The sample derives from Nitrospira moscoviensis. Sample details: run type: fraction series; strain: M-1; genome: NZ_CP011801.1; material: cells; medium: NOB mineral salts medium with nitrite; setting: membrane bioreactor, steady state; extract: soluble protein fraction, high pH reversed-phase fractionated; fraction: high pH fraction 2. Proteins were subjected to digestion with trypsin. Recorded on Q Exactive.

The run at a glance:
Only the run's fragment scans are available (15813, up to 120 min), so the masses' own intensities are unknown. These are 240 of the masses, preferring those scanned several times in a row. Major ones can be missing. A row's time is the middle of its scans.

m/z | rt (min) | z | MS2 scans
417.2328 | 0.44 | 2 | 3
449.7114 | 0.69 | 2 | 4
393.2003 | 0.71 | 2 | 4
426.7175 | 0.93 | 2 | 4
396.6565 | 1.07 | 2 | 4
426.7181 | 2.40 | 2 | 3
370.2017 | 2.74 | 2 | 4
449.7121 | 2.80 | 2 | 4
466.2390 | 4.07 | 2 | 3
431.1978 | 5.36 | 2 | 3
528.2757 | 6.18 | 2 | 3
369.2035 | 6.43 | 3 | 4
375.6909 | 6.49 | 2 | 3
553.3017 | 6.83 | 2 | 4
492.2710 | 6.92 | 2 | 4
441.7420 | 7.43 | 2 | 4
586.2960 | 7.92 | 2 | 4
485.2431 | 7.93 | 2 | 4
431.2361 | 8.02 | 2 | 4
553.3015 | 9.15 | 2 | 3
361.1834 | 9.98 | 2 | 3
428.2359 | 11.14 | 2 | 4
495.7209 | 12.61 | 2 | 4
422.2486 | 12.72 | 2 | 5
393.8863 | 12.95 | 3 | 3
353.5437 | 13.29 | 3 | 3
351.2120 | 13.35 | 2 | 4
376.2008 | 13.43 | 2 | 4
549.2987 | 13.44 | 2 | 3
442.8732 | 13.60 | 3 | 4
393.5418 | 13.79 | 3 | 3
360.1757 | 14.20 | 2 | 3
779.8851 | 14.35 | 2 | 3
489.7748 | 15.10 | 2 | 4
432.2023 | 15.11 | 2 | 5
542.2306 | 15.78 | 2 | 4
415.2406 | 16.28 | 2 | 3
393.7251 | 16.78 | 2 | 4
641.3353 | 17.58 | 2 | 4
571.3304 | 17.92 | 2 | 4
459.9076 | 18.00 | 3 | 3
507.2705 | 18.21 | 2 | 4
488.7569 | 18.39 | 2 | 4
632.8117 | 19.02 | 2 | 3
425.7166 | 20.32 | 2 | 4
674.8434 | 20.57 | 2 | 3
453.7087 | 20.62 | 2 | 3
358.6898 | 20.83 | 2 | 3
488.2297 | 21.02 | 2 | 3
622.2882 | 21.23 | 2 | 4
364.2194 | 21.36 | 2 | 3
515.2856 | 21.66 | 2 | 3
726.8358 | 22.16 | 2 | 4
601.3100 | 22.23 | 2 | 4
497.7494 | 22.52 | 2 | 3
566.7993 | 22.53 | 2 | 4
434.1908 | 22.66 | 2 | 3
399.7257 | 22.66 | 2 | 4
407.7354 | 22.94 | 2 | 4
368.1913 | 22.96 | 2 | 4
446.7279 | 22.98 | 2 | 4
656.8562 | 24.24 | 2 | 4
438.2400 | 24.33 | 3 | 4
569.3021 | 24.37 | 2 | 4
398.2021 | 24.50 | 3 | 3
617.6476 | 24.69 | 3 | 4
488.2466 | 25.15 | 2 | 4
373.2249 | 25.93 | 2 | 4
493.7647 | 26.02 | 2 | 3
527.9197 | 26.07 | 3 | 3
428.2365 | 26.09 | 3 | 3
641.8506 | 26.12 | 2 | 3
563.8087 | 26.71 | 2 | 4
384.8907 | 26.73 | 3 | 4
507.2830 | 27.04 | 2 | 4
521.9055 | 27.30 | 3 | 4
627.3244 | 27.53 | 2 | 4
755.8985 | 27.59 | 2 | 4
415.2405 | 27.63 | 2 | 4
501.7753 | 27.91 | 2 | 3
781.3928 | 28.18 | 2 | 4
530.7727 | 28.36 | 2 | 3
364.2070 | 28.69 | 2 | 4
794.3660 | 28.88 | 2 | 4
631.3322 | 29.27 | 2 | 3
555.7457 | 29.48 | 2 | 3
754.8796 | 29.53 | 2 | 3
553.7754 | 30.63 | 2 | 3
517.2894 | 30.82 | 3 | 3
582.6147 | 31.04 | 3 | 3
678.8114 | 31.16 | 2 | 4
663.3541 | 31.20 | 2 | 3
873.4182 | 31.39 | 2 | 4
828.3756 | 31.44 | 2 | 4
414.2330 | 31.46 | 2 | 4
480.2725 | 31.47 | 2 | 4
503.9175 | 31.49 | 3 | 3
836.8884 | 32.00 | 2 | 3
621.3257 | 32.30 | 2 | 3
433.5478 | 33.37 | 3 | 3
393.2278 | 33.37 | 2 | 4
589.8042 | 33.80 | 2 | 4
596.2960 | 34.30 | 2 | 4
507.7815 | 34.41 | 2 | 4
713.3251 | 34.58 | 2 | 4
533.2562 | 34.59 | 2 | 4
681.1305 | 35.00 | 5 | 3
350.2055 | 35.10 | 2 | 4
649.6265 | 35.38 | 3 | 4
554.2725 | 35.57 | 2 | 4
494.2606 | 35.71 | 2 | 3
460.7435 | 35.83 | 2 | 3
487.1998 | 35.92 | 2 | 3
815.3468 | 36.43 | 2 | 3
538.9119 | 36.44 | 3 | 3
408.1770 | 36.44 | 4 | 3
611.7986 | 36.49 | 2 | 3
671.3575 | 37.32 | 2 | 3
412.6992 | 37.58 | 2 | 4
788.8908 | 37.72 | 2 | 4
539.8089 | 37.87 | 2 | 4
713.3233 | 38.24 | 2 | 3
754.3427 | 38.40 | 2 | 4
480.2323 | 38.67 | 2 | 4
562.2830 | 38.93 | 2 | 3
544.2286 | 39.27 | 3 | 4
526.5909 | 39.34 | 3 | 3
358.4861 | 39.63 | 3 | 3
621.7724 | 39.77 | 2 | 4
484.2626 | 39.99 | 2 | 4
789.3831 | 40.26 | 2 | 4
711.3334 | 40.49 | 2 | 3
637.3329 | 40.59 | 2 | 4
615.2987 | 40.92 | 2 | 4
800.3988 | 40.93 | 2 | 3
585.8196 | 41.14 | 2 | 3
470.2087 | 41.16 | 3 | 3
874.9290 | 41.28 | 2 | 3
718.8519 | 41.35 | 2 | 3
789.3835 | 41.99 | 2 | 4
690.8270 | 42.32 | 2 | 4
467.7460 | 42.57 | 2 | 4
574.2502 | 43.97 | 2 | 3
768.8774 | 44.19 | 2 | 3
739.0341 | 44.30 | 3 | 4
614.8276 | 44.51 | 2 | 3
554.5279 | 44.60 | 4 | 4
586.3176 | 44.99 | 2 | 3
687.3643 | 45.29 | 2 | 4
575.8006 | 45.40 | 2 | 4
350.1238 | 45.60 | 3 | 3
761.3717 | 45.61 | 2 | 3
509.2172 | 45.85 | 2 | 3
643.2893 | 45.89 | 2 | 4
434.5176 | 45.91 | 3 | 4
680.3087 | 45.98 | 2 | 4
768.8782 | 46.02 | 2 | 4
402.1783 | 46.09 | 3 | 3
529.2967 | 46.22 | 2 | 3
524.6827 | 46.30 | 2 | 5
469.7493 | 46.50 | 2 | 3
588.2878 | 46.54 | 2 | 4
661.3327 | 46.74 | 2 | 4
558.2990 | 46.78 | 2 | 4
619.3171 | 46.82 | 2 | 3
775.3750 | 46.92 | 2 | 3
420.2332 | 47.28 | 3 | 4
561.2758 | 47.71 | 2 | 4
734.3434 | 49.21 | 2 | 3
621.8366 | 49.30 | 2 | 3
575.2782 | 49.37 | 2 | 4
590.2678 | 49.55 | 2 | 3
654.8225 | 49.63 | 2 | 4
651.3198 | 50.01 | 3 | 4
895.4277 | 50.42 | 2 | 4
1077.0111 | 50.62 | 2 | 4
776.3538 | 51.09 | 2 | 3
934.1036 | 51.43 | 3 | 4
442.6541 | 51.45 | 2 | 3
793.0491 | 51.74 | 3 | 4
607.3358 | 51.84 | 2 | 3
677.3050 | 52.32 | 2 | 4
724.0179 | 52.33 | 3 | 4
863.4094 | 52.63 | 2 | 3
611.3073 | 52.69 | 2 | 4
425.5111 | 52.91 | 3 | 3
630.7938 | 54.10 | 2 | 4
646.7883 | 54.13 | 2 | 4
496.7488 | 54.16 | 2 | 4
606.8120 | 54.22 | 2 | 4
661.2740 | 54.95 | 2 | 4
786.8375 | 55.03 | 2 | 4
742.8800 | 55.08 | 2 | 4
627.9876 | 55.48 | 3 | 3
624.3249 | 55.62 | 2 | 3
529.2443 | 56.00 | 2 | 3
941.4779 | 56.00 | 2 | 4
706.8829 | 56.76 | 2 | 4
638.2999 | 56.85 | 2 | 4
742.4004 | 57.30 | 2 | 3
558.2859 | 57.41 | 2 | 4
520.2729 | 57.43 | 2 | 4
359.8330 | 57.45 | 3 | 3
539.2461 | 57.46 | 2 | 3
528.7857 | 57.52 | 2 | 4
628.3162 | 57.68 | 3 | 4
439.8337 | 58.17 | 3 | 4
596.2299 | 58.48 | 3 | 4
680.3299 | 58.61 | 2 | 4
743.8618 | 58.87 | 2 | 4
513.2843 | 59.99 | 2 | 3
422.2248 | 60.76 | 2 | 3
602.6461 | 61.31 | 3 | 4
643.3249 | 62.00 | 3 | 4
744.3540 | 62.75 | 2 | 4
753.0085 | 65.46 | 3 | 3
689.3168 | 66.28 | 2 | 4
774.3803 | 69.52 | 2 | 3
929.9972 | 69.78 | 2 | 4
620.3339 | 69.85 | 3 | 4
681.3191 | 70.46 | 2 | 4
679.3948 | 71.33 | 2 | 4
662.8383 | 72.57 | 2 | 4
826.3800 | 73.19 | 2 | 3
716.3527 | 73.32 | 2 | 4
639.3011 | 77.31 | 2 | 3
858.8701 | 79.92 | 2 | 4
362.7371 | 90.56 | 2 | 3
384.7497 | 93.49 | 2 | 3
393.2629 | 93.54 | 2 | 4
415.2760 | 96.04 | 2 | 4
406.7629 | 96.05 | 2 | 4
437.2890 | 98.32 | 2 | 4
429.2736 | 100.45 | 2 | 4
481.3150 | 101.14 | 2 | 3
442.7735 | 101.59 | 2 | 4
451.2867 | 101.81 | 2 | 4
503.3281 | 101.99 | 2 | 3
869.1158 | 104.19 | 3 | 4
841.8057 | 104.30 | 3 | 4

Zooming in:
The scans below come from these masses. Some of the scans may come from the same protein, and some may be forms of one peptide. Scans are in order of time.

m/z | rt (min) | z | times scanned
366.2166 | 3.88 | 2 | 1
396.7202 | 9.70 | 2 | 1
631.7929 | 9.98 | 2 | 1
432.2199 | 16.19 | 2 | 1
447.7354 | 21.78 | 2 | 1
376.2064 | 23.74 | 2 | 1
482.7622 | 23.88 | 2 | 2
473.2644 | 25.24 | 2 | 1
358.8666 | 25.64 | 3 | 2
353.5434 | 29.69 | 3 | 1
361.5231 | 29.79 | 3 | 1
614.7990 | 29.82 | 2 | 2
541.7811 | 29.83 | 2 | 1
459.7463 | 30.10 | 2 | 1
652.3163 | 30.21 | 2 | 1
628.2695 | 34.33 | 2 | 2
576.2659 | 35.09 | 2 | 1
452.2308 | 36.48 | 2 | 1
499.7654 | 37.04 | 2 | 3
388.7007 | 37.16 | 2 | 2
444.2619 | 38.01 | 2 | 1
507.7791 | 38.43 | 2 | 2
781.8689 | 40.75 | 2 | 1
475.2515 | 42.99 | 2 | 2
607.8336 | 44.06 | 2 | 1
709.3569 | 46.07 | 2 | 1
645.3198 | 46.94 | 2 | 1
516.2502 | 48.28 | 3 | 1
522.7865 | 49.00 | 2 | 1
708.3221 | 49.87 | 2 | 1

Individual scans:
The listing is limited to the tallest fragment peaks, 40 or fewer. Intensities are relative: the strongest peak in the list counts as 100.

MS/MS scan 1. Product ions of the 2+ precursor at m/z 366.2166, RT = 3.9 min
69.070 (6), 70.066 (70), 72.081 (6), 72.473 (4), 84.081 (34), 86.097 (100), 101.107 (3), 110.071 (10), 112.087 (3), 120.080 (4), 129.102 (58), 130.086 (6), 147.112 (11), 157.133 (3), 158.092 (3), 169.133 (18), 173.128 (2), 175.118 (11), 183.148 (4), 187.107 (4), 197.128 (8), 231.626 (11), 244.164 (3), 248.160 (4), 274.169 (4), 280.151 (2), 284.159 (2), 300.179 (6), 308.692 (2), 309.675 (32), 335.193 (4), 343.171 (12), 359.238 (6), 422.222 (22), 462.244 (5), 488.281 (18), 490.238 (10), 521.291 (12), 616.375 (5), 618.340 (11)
Peak annotations: 147.112 -> y1 | 248.160 -> y2 | 335.193 -> y3 | 422.222 -> y4 | 521.291 -> y5 | 618.340 -> y6 | 309.675 -> y6++ | 129.102 -> y1-H2O | 130.086 -> y1-NH3 | 183.148 -> a2 | 169.133 -> int PV-CO | 187.107 -> int VS | 197.128 -> int PV | 284.159 -> int PVS | 70.066 -> imm(P) | 72.081 -> imm(V) | 84.081 -> imm(K-NH3) | 86.097 -> imm(L/I) | 101.107 -> imm(K)
Potential peptides:
1. IPVSSTK | 99%
Source protein: 3-oxoacyl-[acyl-carrier-protein] synthase 2 (fabF, A0A0K2G906)

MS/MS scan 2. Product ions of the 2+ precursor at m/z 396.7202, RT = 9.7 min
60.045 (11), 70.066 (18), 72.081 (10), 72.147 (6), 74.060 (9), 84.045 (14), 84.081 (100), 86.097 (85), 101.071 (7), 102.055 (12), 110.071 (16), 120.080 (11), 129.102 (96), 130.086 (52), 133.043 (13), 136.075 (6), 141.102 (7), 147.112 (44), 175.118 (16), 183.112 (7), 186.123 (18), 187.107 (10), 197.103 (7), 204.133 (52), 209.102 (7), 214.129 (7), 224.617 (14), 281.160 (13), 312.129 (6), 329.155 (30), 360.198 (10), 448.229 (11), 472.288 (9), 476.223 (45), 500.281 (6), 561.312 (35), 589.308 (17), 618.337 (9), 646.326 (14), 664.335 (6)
Peak annotations: 147.112 -> y1 | 204.133 -> y2 | 214.129 -> b2 | 329.155 -> b3 | 476.223 -> b4 | 589.308 -> b5 | 646.326 -> b6 | 129.102 -> y1-H2O | 130.086 -> y1-NH3 | 186.123 -> y2-H2O | 187.107 -> y2-NH3 | 197.103 -> b2-NH3 | 312.129 -> b3-NH3 | 448.229 -> a4 | 561.312 -> a5 | 618.337 -> a6 | 84.081 -> imm(K-NH3) | 86.097 -> imm(L/I) | 120.080 -> imm(F)
Potential peptides:
1. GRDFIGK | 99%
Source protein: NmrA-like family domain-containing protein 1 (NMRAL, A0A0K2GHQ7)

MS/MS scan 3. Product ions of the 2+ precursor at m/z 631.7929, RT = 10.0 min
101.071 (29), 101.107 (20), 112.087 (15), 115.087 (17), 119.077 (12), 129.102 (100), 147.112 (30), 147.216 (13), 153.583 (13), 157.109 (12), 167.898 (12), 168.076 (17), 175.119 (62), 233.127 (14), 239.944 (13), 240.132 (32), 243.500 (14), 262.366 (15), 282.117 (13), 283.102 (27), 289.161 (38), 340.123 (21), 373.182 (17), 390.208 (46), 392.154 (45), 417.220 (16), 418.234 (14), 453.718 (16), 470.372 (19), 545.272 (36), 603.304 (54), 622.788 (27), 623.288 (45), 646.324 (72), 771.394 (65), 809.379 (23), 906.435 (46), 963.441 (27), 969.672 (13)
Peak annotations: 175.119 -> y1 | 289.161 -> y3 | 417.220 -> y4 | 545.272 -> y5 | 646.324 -> y6 | 809.379 -> y7 | 906.435 -> y8 | 453.718 -> y8++ | 963.441 -> y9 | 157.109 -> y1-H2O | 168.076 -> b2-H2O | 282.117 -> b3-H2O | 283.102 -> b3-NH3 | 340.123 -> b4-NH3 | 101.071 -> a1 | 622.788 -> precursor-H2O++ | 623.288 -> precursor-NH3++ | 112.087 -> imm(R-NH3)
Potential peptides:
1. QGNGPYTQQGGR | 99%
Source protein: SnoaL-like domain-containing protein (NITMOv2_1450, A0A0K2GBB4)

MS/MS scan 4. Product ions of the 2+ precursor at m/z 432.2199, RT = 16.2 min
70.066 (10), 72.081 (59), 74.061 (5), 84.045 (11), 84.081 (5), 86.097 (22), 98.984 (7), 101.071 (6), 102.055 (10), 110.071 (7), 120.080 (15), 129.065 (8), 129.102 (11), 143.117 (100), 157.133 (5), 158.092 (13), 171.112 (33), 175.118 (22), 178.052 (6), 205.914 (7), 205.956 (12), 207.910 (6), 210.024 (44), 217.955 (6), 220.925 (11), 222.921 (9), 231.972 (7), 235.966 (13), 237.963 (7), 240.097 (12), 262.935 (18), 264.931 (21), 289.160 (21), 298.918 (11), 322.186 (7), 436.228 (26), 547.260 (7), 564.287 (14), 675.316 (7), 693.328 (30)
Peak annotations: 175.118 -> y1 | 289.160 -> y3 | 436.228 -> y4 | 564.287 -> y5 | 693.328 -> y6 | 171.112 -> b2 | 158.092 -> y1-NH3 | 547.260 -> y5-NH3 | 675.316 -> y6-H2O | 143.117 -> a2 | 72.081 -> imm(V) | 84.045 -> imm(E-H2O) | 101.071 -> imm(Q) | 102.055 -> imm(E) | 120.080 -> imm(F)
Potential peptides:
1. AVEQFGGR | 99%
Source protein: 3-deoxy-manno-octulosonate cytidylyltransferase (kdsB, A0A0K2GFS3)

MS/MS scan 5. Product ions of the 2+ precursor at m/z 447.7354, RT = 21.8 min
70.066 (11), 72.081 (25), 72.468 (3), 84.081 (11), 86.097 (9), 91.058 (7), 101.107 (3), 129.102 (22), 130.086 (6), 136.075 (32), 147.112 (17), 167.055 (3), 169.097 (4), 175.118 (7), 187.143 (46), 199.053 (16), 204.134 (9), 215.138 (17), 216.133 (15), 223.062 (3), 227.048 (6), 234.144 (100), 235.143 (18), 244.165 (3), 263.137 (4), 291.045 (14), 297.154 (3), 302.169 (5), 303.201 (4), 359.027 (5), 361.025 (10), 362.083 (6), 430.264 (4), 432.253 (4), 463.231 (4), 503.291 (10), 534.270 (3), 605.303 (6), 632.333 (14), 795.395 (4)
Peak annotations: 175.118 -> y1 | 432.253 -> y4 | 503.291 -> y5 | 632.333 -> y6 | 795.395 -> y7 | 263.137 -> b2 | 235.143 -> a2 | 72.081 -> imm(V) | 86.097 -> imm(L/I) | 136.075 -> imm(Y)
Potential peptides:
1. VYEAGLSR | 99%
Source protein: lipopolysaccharide heptosyltransferase II (gmhB, A0A0K2GGF9)

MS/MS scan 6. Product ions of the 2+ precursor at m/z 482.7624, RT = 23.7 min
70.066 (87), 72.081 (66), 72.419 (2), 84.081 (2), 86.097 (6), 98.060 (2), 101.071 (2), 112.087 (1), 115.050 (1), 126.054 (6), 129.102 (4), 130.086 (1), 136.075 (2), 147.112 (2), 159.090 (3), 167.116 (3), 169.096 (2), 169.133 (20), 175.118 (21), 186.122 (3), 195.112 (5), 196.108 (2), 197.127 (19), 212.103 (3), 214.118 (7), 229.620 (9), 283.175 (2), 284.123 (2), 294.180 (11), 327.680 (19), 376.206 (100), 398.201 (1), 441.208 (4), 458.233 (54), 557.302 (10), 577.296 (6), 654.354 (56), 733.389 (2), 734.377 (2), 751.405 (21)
Peak annotations: 175.118 -> y1 | 458.233 -> y4 | 557.302 -> y5 | 654.354 -> y6 | 327.680 -> y6++ | 751.405 -> y7 | 376.206 -> y7++ | 115.050 -> b2 | 214.118 -> b3 | 441.208 -> y4-NH3 | 733.389 -> y7-H2O | 734.377 -> y7-NH3 | 196.108 -> b3-H2O | 186.122 -> a3 | 167.116 -> int PP-CO | 169.096 -> int PA | 169.133 -> int VP-CO | 195.112 -> int PP | 197.127 -> int VP | 284.123 -> int PAD | 294.180 -> int VPP | 577.296 -> int PPVPAD | 70.066 -> imm(P) | 72.081 -> imm(V) | 112.087 -> imm(R-NH3)
Potential peptides:
1. GGVPPVPADR | 99%
Source protein: Putative pterin-4-alpha-carbinolamine dehydratase (NITMOv2_0037, A0A0K2G692)

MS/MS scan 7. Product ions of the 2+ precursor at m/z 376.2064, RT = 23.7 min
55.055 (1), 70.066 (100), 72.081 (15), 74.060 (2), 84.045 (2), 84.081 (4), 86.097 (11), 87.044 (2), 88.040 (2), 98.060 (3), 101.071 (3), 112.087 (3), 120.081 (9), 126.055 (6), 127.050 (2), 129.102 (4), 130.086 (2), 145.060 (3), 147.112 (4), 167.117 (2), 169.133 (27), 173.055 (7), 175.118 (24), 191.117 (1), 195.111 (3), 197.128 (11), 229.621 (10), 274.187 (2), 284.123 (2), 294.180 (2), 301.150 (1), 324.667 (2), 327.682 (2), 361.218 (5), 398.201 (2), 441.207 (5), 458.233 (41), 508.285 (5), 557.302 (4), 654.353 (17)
Against scan 6, this peptide measures about 213.11 Da lighter. Shared peaks include scan 6's y1, y4, y5, y6 and y6++.
Peak annotations: 175.118 -> y1 | 458.233 -> y4 | 229.621 -> y4++ | 557.302 -> y5 | 654.353 -> y6 | 327.682 -> y6++ | 195.111 -> b2 | 294.180 -> b3 | 441.207 -> y4-NH3 | 167.117 -> a2 | 169.133 -> int PV-CO | 197.128 -> int PV | 284.123 -> int PAD | 70.066 -> imm(P) | 72.081 -> imm(V) | 88.040 -> imm(D) | 112.087 -> imm(R-NH3)
Potential peptides:
1. PPVPADR | 90%
Source protein: Putative pterin-4-alpha-carbinolamine dehydratase (NITMOv2_0037, A0A0K2G692)

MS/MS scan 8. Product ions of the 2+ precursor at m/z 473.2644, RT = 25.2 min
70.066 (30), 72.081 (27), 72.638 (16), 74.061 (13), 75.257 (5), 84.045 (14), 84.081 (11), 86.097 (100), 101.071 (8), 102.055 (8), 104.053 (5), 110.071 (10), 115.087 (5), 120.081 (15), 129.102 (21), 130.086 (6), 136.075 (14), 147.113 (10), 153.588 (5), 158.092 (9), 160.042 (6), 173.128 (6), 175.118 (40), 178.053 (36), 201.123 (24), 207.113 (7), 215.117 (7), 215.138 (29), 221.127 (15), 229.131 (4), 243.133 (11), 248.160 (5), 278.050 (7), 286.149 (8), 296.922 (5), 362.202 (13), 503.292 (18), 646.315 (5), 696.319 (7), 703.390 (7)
Peak annotations: 147.113 -> y1 | 248.160 -> y2 | 362.202 -> y3 | 703.390 -> y6 | 243.133 -> b2 | 129.102 -> y1-H2O | 130.086 -> y1-NH3 | 215.138 -> a2 | 72.081 -> imm(V) | 74.061 -> imm(T) | 84.045 -> imm(E-H2O) | 84.081 -> imm(K-NH3) | 86.097 -> imm(L/I) | 102.055 -> imm(E)
Potential peptides:
1. LEELVNTK | 90%
Source protein: CHASE3 domain-containing protein (NITMOv2_4532, A0A0K2GJ01)

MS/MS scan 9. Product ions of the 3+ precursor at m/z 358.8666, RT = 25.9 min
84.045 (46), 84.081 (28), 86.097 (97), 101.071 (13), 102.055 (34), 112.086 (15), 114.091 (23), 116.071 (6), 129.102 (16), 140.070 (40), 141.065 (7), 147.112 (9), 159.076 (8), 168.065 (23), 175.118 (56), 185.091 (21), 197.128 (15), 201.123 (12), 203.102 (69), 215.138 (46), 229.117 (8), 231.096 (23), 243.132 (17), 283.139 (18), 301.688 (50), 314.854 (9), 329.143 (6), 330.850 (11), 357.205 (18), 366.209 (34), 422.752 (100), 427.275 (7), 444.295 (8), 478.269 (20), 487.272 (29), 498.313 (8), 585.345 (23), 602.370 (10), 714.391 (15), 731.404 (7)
Peak annotations: 175.118 -> y1 | 602.370 -> y5 | 301.688 -> y5++ | 366.209 -> y6++ | 422.752 -> y7++ | 487.272 -> y8++ | 231.096 -> b2 | 427.275 -> y3-NH3 | 498.313 -> y4-NH3 | 585.345 -> y5-NH3 | 714.391 -> y6-NH3 | 357.205 -> y6-H2O++ | 478.269 -> y8-H2O++ | 203.102 -> a2 | 141.065 -> int SA-H2O | 159.076 -> int SA | 215.138 -> int EL-CO | 243.132 -> int EL | 84.045 -> imm(E-H2O) | 86.097 -> imm(L/I) | 102.055 -> imm(E) | 112.086 -> imm(R-NH3)
Potential peptides:
1. TELESALRR | 99%
Source protein: Beta sliding clamp (dnaN, A0A0K2G663)

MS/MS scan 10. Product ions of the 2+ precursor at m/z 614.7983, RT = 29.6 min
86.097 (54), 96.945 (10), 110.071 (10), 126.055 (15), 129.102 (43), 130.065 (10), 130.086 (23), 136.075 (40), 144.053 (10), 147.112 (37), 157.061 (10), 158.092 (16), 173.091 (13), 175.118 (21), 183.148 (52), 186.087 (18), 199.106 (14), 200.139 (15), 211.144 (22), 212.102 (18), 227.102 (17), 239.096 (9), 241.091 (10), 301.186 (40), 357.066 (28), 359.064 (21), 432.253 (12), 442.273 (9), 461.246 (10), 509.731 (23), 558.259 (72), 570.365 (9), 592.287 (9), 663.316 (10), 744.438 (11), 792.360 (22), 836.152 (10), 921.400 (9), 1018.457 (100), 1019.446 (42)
Peak annotations: 175.118 -> y1 | 461.246 -> y5 | 592.287 -> y6 | 663.316 -> y7 | 792.360 -> y8 | 921.400 -> y9 | 1018.457 -> y10 | 509.731 -> y10++ | 558.259 -> y11++ | 211.144 -> b2 | 158.092 -> y1-NH3 | 183.148 -> a2 | 173.091 -> int TA | 199.106 -> int PE-CO | 227.102 -> int PE | 86.097 -> imm(L/I)
Potential peptides:
1. LPPEEAMGGTAR | 99%
Source protein: Solute-binding protein family 3/N-terminal domain-containing protein (NITMOv2_3202, A0A0K2GF71)

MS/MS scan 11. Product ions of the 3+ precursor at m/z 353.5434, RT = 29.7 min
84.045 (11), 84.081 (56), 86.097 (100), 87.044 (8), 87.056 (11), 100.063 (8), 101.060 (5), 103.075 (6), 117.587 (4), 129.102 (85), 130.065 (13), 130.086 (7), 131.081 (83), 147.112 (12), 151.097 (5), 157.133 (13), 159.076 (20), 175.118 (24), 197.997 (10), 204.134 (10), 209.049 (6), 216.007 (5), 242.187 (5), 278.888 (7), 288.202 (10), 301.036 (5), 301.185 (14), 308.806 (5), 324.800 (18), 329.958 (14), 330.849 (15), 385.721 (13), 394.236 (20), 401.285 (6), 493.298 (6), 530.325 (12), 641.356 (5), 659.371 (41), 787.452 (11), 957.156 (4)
Peak annotations: 175.118 -> y1 | 288.202 -> y2 | 401.285 -> y3 | 530.325 -> y4 | 659.371 -> y5 | 394.236 -> y6++ | 159.076 -> b2 | 641.356 -> y5-H2O | 385.721 -> y6-NH3++ | 131.081 -> a2 | 242.187 -> int LK | 84.045 -> imm(E-H2O) | 84.081 -> imm(K-NH3) | 86.097 -> imm(L/I)
Potential peptides:
1. SALKEELLR | 99%
Source protein: CHASE3 domain-containing protein (NITMOv2_4532, A0A0K2GJ01)

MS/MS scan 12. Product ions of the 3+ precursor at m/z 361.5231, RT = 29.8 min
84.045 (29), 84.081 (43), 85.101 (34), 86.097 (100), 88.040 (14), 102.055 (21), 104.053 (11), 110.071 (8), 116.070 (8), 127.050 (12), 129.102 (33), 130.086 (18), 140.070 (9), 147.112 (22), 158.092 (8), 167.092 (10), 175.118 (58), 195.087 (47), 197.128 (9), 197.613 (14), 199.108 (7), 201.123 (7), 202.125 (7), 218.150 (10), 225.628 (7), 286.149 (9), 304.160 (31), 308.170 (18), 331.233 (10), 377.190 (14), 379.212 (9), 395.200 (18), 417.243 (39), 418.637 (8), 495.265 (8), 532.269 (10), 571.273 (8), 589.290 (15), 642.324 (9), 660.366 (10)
Peak annotations: 175.118 -> y1 | 304.160 -> y2 | 417.243 -> y3 | 532.269 -> y4 | 589.290 -> y5 | 195.087 -> b2 | 308.170 -> b3 | 395.200 -> b4 | 158.092 -> y1-NH3 | 286.149 -> y2-H2O | 571.273 -> y5-H2O | 377.190 -> b4-H2O | 167.092 -> a2 | 201.123 -> int LS | 84.045 -> imm(E-H2O) | 86.097 -> imm(L/I) | 88.040 -> imm(D) | 102.055 -> imm(E) | 110.071 -> imm(H)
Potential peptides:
1. GHLSVGDLER | 99%
Source protein: lipopolysaccharide heptosyltransferase II (gmhB, A0A0K2GGF9)

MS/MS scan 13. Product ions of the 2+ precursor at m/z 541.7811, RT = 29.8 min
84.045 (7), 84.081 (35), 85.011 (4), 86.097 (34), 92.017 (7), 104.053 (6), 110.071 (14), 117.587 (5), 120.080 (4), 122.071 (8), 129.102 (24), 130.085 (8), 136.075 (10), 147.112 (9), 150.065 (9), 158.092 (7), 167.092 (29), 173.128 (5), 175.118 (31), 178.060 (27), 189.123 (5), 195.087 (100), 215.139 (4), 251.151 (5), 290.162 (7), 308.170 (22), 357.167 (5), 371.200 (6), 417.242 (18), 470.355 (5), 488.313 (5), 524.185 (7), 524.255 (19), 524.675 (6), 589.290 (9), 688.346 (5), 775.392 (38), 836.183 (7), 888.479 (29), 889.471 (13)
Same neutral mass as scan 12, at another charge and at about the same time. Shared peaks include that scan's b2, b3, y1, y3 and y5.
Peak annotations: 175.118 -> y1 | 417.242 -> y3 | 589.290 -> y5 | 775.392 -> y7 | 888.479 -> y8 | 195.087 -> b2 | 308.170 -> b3 | 158.092 -> y1-NH3 | 290.162 -> b3-H2O | 167.092 -> a2 | 251.151 -> int HL | 84.045 -> imm(E-H2O) | 86.097 -> imm(L/I) | 110.071 -> imm(H)
Potential peptides:
1. GHLSVGDLER | 99%
Source protein: lipopolysaccharide heptosyltransferase II (gmhB, A0A0K2GGF9)

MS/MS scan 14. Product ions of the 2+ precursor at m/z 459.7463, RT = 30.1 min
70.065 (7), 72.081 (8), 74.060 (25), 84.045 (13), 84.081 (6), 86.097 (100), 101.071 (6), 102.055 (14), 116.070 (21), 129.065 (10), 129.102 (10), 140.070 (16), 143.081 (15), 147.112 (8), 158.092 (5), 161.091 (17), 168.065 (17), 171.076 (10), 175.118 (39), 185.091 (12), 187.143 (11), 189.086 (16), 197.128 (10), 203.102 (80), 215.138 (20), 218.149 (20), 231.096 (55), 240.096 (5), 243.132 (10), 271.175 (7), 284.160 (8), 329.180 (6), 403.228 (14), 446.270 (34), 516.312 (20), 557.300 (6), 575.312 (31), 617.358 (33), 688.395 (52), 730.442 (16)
Relative to scan 9, this peptide measures about 156.10 Da lighter. Recurring here: scan 9's b2 and y1. Shifted by that mass: that scan's y5 to 446.270 (y4 here).
Peak annotations: 175.118 -> y1 | 446.270 -> y4 | 575.312 -> y5 | 688.395 -> y6 | 231.096 -> b2 | 158.092 -> y1-NH3 | 271.175 -> y2-NH3 | 557.300 -> y5-H2O | 74.060 -> a1 | 203.102 -> a2 | 215.138 -> int EL-CO | 243.132 -> int EL | 84.045 -> imm(E-H2O) | 86.097 -> imm(L/I) | 102.055 -> imm(E)
Potential peptides:
1. TELESALR | 99%
Source protein: Beta sliding clamp (dnaN, A0A0K2G663)
Likely also present: STLTIVER [z=2] - 189.086 -> b2 | 403.228 -> y3 | 516.312 -> y4 | 617.358 -> y5 | 730.442 -> y6

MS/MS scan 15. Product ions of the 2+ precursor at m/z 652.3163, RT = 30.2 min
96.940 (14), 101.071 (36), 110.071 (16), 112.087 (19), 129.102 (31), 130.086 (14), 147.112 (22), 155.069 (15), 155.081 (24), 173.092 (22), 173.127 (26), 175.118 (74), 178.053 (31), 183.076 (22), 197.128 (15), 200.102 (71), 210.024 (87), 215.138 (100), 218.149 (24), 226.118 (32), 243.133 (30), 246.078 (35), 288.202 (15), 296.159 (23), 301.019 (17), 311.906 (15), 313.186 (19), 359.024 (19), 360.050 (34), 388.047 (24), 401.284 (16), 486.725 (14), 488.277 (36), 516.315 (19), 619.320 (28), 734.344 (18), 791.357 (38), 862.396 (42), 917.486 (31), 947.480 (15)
Peak annotations: 147.112 -> y1 | 218.149 -> y2 | 488.277 -> y5 | 619.320 -> y6 | 734.344 -> y7 | 791.357 -> y8 | 862.396 -> y9 | 243.133 -> b2 | 129.102 -> y1-H2O | 130.086 -> y1-NH3 | 296.159 -> b3-H2O | 215.138 -> a2 | 313.186 -> int LAQ | 101.071 -> imm(Q)
Potential peptides:
1. ELAQAGN(deam)MAQAAK | 99%
Source protein: NmrA-like family domain-containing protein 1 (NMRAL, A0A0K2GHQ7)

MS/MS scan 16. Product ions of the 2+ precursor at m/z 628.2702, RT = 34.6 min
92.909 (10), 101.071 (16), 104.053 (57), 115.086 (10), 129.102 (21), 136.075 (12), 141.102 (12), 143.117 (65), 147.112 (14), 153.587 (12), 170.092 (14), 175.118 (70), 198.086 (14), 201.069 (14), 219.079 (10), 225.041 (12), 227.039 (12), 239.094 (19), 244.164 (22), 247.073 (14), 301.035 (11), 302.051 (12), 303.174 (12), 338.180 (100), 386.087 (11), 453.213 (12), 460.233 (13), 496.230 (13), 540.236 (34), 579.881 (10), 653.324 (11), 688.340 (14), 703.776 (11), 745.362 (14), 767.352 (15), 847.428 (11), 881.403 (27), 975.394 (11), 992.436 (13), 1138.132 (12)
Peak annotations: 175.118 -> y1 | 338.180 -> y2 | 453.213 -> y3 | 540.236 -> y4 | 653.324 -> y5 | 767.352 -> y6 | 881.403 -> y7 | 247.073 -> b2 | 992.436 -> y8-NH3 | 496.230 -> y8-H2O++ | 219.079 -> a2 | 101.071 -> imm(Q) | 104.053 -> imm(M) | 136.075 -> imm(Y)
Potential peptides:
1. MDQNNLSDYR | 99%
Source protein: Uncharacterized protein (NITMOv2_2498, A0A0K2GD89)

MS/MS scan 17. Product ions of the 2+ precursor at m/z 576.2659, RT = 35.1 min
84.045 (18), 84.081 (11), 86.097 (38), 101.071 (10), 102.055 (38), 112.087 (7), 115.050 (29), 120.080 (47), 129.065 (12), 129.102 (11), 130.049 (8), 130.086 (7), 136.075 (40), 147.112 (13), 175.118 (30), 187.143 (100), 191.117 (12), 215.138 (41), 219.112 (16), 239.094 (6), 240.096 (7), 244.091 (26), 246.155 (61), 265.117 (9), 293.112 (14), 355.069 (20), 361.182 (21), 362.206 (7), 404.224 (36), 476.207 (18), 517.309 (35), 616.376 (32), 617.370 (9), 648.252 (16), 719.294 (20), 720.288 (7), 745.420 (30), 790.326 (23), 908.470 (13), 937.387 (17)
Peak annotations: 175.118 -> y1 | 246.155 -> y2 | 361.182 -> y3 | 476.207 -> y4 | 648.252 -> y6 | 719.294 -> y7 | 790.326 -> y8 | 937.387 -> y9 | 215.138 -> b2 | 362.206 -> b3 | 187.143 -> a2 | 101.071 -> int AG-CO | 129.065 -> int AG | 191.117 -> int FA-CO | 219.112 -> int FA | 244.091 -> int AGD | 86.097 -> imm(L/I) | 112.087 -> imm(R-NH3) | 120.080 -> imm(F)
Potential peptides:
1. TLFAAGDN(deam)DAR | 99%
Source protein: Beta sliding clamp (dnaN, A0A0K2G663)

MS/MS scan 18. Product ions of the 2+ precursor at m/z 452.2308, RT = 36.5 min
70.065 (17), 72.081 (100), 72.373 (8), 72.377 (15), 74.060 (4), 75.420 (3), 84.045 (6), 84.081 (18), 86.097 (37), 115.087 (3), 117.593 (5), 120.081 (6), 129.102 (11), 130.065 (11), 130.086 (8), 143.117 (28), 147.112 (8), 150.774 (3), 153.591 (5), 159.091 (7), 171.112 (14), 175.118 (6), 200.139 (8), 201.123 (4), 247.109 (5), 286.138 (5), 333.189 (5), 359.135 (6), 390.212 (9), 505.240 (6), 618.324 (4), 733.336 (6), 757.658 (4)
Peak annotations: 175.118 -> y1 | 333.189 -> y3 | 390.212 -> y4 | 505.240 -> y5 | 618.324 -> y6 | 286.138 -> b3 | 129.102 -> a2 | 72.081 -> imm(V) | 74.060 -> imm(T) | 84.045 -> imm(E-H2O) | 86.097 -> imm(L/I)
Potential peptides:
1. VGELDGTGR | 90%
Source protein: Uncharacterized protein (NITMOv2_2498, A0A0K2GD89)

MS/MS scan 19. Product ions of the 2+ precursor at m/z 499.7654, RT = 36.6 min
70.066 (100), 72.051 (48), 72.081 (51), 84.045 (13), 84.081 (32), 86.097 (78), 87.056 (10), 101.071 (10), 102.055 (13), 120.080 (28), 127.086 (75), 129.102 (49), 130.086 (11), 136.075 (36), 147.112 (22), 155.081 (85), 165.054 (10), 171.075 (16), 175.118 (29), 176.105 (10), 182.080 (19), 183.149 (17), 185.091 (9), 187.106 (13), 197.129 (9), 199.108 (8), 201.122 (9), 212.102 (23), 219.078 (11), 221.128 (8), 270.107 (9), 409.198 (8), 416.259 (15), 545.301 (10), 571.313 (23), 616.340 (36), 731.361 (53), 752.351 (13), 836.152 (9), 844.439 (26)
Peak annotations: 175.118 -> y1 | 416.259 -> y3 | 545.301 -> y4 | 616.340 -> y5 | 731.361 -> y6 | 844.439 -> y7 | 155.081 -> b2 | 127.086 -> a2 | 70.066 -> imm(P) | 84.045 -> imm(E-H2O) | 86.097 -> imm(L/I) | 101.071 -> imm(Q) | 102.055 -> imm(E)
Potential peptides:
1. GPLDAEQLR | 99%
Source protein: Tetracenomycin polyketide synthesis 8-O-methyl transferase TcmO (tcmO, A0A0K2GC41)

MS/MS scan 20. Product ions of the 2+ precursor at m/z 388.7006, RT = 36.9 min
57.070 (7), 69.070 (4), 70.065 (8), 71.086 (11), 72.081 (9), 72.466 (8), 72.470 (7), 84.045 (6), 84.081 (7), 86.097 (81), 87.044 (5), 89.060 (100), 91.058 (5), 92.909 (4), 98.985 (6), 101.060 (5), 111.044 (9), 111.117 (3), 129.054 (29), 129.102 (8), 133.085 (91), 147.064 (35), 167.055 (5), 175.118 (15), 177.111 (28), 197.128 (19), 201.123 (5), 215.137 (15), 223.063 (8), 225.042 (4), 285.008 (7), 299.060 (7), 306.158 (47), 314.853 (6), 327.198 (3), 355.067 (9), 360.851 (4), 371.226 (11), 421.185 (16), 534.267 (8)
Peak annotations: none
Potential peptides: unidentified

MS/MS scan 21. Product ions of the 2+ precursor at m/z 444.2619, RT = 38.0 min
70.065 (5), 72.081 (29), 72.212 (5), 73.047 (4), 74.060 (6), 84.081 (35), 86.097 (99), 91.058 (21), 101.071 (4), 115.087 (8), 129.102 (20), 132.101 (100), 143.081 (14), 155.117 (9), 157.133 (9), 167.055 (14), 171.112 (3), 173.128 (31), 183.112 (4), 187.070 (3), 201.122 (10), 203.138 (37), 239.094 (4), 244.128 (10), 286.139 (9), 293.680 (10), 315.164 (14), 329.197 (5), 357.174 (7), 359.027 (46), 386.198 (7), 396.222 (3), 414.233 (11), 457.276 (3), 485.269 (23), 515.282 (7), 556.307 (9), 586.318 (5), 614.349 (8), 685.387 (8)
Peak annotations: 132.101 -> y1 | 203.138 -> y2 | 201.122 -> b2 | 515.282 -> b5 | 614.349 -> b6 | 685.387 -> b7 | 183.112 -> b2-H2O | 74.060 -> a1 | 173.128 -> a2 | 115.087 -> int AA-CO | 143.081 -> int AA | 171.112 -> int AV | 187.070 -> int DA | 244.128 -> int KD | 286.139 -> int DAV | 315.164 -> int KDA | 357.174 -> int DAVA | 414.233 -> int VKDA | 72.081 -> imm(V) | 84.081 -> imm(K-NH3) | 86.097 -> imm(L/I)
Potential peptides:
1. TVKDAVAAL | 99%
Source protein: Uncharacterized protein (NITMOv2_1318, A0A0K2G9U9)

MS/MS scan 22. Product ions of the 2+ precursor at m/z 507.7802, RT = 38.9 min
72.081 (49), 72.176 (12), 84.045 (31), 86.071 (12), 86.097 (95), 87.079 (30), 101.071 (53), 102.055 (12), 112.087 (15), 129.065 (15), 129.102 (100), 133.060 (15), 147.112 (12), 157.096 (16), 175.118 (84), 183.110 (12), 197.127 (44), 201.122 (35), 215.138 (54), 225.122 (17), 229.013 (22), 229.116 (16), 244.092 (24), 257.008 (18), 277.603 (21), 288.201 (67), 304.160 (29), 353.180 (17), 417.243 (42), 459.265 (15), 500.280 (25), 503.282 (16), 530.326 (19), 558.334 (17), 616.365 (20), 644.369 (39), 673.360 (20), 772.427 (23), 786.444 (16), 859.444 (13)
Peak annotations: 175.118 -> y1 | 459.265 -> y4 | 558.334 -> y5 | 673.360 -> y6 | 786.444 -> y7 | 229.116 -> b2 | 102.055 -> a1 | 201.122 -> a2 | 72.081 -> imm(V) | 84.045 -> imm(E-H2O) | 86.097 -> imm(L/I) | 101.071 -> imm(Q) | 112.087 -> imm(R-NH3)
Potential peptides:
1. EVLDVVQGR | 90%
Source protein: Solute-binding protein family 3/N-terminal domain-containing protein (NITMOv2_3202, A0A0K2GF71)
Likely also present: ELQNIIER [z=2] - 304.160 -> y2 | 417.243 -> y3 | 530.326 -> y4 | 644.369 -> y5 | 772.427 -> y6

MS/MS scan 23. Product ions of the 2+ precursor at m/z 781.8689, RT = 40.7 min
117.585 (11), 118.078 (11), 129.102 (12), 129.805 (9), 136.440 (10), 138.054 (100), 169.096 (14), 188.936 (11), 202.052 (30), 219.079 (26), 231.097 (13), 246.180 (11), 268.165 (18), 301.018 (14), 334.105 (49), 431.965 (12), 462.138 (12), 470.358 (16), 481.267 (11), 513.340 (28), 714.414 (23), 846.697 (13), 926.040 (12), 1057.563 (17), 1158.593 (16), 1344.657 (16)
Peak annotations: 246.180 -> y2 | 513.340 -> y5 | 714.414 -> y7 | 1158.593 -> y11 | 1344.657 -> y13 | 219.079 -> b2 | 334.105 -> b3 | 129.102 -> y1-H2O | 268.165 -> int PAV
Potential peptides:
1. AM(ox)DATDDLSNPAVVK | 99%
Source protein: 3-deoxy-manno-octulosonate cytidylyltransferase (kdsB, A0A0K2GFS3)

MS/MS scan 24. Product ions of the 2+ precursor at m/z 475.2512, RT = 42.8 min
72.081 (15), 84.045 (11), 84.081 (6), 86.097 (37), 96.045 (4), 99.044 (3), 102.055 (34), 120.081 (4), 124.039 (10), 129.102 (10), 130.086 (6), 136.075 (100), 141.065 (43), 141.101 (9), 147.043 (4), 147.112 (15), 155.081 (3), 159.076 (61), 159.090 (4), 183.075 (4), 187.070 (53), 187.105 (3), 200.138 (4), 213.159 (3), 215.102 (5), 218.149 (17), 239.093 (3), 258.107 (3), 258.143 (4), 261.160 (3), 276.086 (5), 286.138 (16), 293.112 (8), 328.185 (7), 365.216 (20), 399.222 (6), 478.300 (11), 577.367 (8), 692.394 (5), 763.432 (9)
Peak annotations: 147.112 -> y1 | 218.149 -> y2 | 365.216 -> y3 | 478.300 -> y4 | 577.367 -> y5 | 692.394 -> y6 | 763.432 -> y7 | 187.070 -> b2 | 258.107 -> b3 | 129.102 -> y1-H2O | 130.086 -> y1-NH3 | 200.138 -> y2-H2O | 159.076 -> a2 | 187.105 -> int DV-CO | 213.159 -> int VL | 215.102 -> int DV | 261.160 -> int LF | 286.138 -> int ADV | 328.185 -> int DVL | 399.222 -> int ADVL | 72.081 -> imm(V) | 84.045 -> imm(E-H2O) | 84.081 -> imm(K-NH3) | 86.097 -> imm(L/I) | 102.055 -> imm(E) | 120.081 -> imm(F)
Potential peptides:
1. GEADVLFAK | 99%
Source protein: NmrA-like family domain-containing protein 1 (NMRAL, A0A0K2GHQ7)

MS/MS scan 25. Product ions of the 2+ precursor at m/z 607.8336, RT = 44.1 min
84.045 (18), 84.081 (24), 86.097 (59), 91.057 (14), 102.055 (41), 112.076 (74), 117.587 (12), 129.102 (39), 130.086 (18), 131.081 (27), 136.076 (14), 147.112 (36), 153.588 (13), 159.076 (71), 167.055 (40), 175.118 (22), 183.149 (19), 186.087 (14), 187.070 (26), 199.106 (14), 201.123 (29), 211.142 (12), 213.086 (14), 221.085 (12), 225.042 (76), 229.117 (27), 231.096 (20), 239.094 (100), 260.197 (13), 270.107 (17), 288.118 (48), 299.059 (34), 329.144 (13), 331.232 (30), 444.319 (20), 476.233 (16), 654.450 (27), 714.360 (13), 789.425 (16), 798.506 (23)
Peak annotations: 147.112 -> y1 | 260.197 -> y2 | 331.232 -> y3 | 444.319 -> y4 | 654.450 -> y6 | 798.506 -> y8 | 159.076 -> b2 | 288.118 -> b3 | 129.102 -> y1-H2O | 130.086 -> y1-NH3 | 270.107 -> b3-H2O | 131.081 -> a2 | 84.045 -> imm(E-H2O) | 84.081 -> imm(K-NH3) | 86.097 -> imm(L/I) | 102.055 -> imm(E)
Potential peptides:
1. TGEEGSPIIALK | 99%
Source protein: Three-Cys-motif partner protein TcmP (NITMOv2_3048, A0A0K2GFT0)

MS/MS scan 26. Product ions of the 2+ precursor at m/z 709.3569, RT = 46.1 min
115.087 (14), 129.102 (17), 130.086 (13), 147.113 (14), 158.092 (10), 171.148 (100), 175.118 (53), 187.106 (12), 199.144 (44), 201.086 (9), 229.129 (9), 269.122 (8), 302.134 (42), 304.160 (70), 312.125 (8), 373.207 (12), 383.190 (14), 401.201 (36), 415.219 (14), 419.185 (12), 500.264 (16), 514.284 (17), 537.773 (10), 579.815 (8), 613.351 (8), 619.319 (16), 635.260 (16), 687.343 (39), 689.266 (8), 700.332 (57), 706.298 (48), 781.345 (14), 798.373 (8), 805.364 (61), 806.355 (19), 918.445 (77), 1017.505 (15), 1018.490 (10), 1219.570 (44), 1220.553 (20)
Peak annotations: 175.118 -> y1 | 304.160 -> y2 | 419.185 -> y3 | 635.260 -> y5 | 706.298 -> y6 | 805.364 -> y7 | 918.445 -> y8 | 1017.505 -> y9 | 1219.570 -> y11 | 199.144 -> b2 | 401.201 -> b4 | 500.264 -> b5 | 613.351 -> b6 | 158.092 -> y1-NH3 | 689.266 -> y6-NH3 | 383.190 -> b4-H2O | 171.148 -> a2 | 373.207 -> a4 | 187.106 -> int VS | 302.134 -> int VSD | 415.219 -> int SDVL
Potential peptides:
1. VVSDVLVATDDER | 99%
Source protein: 3-deoxy-manno-octulosonate cytidylyltransferase (kdsB, A0A0K2GFS3)

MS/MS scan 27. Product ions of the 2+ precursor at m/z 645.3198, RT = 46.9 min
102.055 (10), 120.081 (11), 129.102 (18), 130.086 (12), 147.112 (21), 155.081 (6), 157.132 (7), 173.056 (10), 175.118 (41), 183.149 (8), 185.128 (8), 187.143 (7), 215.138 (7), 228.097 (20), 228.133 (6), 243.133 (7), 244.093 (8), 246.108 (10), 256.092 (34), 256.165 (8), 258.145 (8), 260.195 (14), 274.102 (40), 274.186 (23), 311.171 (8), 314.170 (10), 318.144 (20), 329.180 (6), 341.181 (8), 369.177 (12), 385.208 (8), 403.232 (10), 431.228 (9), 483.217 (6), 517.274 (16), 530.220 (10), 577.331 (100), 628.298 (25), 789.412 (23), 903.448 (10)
Peak annotations: 147.112 -> y1 | 260.195 -> y2 | 577.331 -> y5 | 789.412 -> y7 | 903.448 -> y8 | 173.056 -> b2 | 274.102 -> b3 | 129.102 -> y1-H2O | 130.086 -> y1-NH3 | 256.092 -> b3-H2O | 369.177 -> b4-H2O | 483.217 -> b5-H2O | 246.108 -> a3 | 155.081 -> int PG | 187.143 -> int TL-CO | 215.138 -> int TL | 228.133 -> int LN | 311.171 -> int TLN-H2O | 318.144 -> int PGY | 329.180 -> int TLN | 431.228 -> int PGYI | 530.220 -> int PDPGY
Potential peptides:
1. DGTLNPDPGYIK | 99%
Source protein: lipopolysaccharide heptosyltransferase II (gmhB, A0A0K2GGF9)

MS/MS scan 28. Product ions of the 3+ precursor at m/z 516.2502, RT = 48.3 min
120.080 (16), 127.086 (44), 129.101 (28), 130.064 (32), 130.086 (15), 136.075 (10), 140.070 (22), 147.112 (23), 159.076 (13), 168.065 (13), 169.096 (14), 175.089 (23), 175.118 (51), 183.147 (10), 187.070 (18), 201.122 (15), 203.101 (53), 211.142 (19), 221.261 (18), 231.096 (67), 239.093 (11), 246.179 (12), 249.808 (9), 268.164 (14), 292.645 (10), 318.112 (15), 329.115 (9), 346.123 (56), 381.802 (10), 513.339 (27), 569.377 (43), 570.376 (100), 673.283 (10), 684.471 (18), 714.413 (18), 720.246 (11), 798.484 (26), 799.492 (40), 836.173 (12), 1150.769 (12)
Relative to scan 23, this peptide measures about 15.99 Da lighter. The peaks in common include scan 23's y2, y5 and y7. Moved by the same mass: scan 23's b3 to 318.112.
Peak annotations: 147.112 -> y1 | 246.179 -> y2 | 513.339 -> y5 | 714.413 -> y7 | 318.112 -> b3 | 720.246 -> b7 | 129.101 -> y1-H2O | 130.086 -> y1-NH3 | 175.089 -> a2
Potential peptides:
1. AMDATDDLSNPAVVK | 90%
Source protein: 3-deoxy-manno-octulosonate cytidylyltransferase (kdsB, A0A0K2GFS3)

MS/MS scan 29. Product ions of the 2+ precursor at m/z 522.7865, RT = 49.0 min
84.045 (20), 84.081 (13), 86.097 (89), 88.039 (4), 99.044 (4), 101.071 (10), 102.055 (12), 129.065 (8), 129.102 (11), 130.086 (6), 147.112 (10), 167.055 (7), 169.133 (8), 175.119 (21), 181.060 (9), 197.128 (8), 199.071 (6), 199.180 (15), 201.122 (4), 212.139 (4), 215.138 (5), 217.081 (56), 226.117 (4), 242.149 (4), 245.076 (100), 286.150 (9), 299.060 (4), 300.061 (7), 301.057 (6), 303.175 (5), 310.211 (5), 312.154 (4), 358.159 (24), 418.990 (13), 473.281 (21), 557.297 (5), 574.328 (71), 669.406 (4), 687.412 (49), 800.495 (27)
Peak annotations: 175.119 -> y1 | 303.175 -> y2 | 473.281 -> y4 | 574.328 -> y5 | 687.412 -> y6 | 800.495 -> y7 | 245.076 -> b2 | 358.159 -> b3 | 286.150 -> y2-NH3 | 557.297 -> y5-NH3 | 669.406 -> y6-H2O | 88.039 -> a1 | 217.081 -> a2 | 197.128 -> int LT-H2O | 215.138 -> int LT | 242.149 -> int LQ | 84.045 -> imm(E-H2O) | 86.097 -> imm(L/I) | 101.071 -> imm(Q) | 102.055 -> imm(E)
Potential peptides:
1. DELLTGLQR | 99%
Source protein: Beta sliding clamp (dnaN, A0A0K2G663)

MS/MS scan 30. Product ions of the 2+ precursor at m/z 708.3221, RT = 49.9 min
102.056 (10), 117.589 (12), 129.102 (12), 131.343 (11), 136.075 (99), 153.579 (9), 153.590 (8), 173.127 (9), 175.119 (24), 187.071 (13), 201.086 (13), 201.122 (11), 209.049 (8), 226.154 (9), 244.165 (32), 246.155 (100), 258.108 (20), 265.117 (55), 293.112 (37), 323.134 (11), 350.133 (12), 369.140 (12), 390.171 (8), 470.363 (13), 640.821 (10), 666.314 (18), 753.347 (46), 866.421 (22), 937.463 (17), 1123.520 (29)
Peak annotations: 175.119 -> y1 | 246.155 -> y2 | 666.314 -> y6 | 753.347 -> y7 | 866.421 -> y8 | 937.463 -> y9 | 1123.520 -> y11 | 293.112 -> b2 | 350.133 -> b3 | 265.117 -> a2 | 173.127 -> int LS-CO | 187.071 -> int EG | 201.086 -> int EA | 201.122 -> int LS | 258.108 -> int GEA | 102.056 -> imm(E) | 136.075 -> imm(Y)
Potential peptides:
1. YEGEALSTGFN(deam)AR | 98%
Source protein: Beta sliding clamp (dnaN, A0A0K2G663)

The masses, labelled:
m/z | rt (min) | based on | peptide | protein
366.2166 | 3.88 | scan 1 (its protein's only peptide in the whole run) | IPVSSTK | fabF (rests on one peptide)
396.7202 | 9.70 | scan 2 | GRDFIGK | NMRAL
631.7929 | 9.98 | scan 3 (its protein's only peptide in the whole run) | QGNGPYTQQGGR | SnoaL-like domain-containing protein (A0A0K2GBB4) (rests on one peptide)
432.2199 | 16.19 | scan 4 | AVEQFGGR | kdsB
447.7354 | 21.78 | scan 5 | VYEAGLSR | gmhB
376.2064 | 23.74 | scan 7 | PPVPADR | Putative pterin-4-alpha-carbinolamine dehydratase (A0A0K2G692)
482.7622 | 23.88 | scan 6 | GGVPPVPADR | Putative pterin-4-alpha-carbinolamine dehydratase (A0A0K2G692)
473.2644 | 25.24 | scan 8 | LEELVNTK | CHASE3 domain-containing protein (A0A0K2GJ01)
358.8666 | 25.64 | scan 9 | TELESALRR | dnaN
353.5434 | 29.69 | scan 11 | SALKEELLR | CHASE3 domain-containing protein (A0A0K2GJ01)
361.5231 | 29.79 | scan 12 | GHLSVGDLER | gmhB
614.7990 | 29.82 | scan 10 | LPPEEAMGGTAR | Solute-binding protein family 3/N-terminal domain-containing protein (A0A0K2GF71)
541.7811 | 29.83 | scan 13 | GHLSVGDLER | gmhB
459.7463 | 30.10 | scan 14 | TELESALR | dnaN
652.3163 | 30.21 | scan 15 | ELAQAGN(deam)MAQAAK | NMRAL
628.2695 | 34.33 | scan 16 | MDQNNLSDYR | Uncharacterized protein (A0A0K2GD89)
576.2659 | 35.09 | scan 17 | TLFAAGDN(deam)DAR | dnaN
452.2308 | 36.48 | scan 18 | VGELDGTGR | Uncharacterized protein (A0A0K2GD89)
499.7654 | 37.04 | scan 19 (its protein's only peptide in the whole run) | GPLDAEQLR | tcmO (rests on one peptide)
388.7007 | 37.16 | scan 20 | unknown | -
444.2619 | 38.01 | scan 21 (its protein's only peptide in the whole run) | TVKDAVAAL | Uncharacterized protein (A0A0K2G9U9) (rests on one peptide)
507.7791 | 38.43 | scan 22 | EVLDVVQGR | Solute-binding protein family 3/N-terminal domain-containing protein (A0A0K2GF71)
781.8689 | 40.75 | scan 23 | AM(ox)DATDDLSNPAVVK | kdsB
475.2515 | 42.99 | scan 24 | GEADVLFAK | NMRAL
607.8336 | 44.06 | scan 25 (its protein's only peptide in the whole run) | TGEEGSPIIALK | Three-Cys-motif partner protein TcmP (A0A0K2GFT0) (rests on one peptide)
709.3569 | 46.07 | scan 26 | VVSDVLVATDDER | kdsB
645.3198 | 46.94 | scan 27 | DGTLNPDPGYIK | gmhB
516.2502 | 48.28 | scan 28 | AMDATDDLSNPAVVK | kdsB
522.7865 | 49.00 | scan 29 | DELLTGLQR | dnaN
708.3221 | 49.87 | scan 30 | YEGEALSTGFN(deam)AR | dnaN

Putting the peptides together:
- Scans 2, 15 and 24: 3 peptides of NmrA-like family domain-containing protein 1 (NMRAL, A0A0K2GHQ7). These scans cover residues 92-104, 146-154 and 216-222 of its 316 residues.
- Scans 4, 23, 26 and 28: 3 peptides of 3-deoxy-manno-octulosonate cytidylyltransferase (kdsB, A0A0K2GFS3). These scans cover residues 47-59, 63-70 and 132-146 of its 266 residues.
- Scans 5, 12, 13 and 27: 3 peptides of lipopolysaccharide heptosyltransferase II (gmhB, A0A0K2GGF9). These scans cover residues 354-361, 399-410 and 447-456 of its 594 residues.
- Scans 6 and 7: 2 peptides of Putative pterin-4-alpha-carbinolamine dehydratase (NITMOv2_0037, A0A0K2G692). These scans cover residues 13-22 of its 116 residues.
- Scans 8 and 11: 2 peptides of CHASE3 domain-containing protein (NITMOv2_4532, A0A0K2GJ01). These scans cover residues 47-55 and 117-124 of its 213 residues.
- Scans 9, 14, 17, 29 and 30: 5 peptides of Beta sliding clamp (dnaN, A0A0K2G663). These scans cover residues 8-16, 141-151, 270-278 and 319-331 of its 375 residues.
- Scans 10 and 22: 2 peptides of Solute-binding protein family 3/N-terminal domain-containing protein (NITMOv2_3202, A0A0K2GF71). These scans cover residues 181-201 of its 362 residues.
- Scans 16 and 18: 2 peptides of Uncharacterized protein (NITMOv2_2498, A0A0K2GD89). These scans cover residues 8-17 and 48-56 of its 430 residues.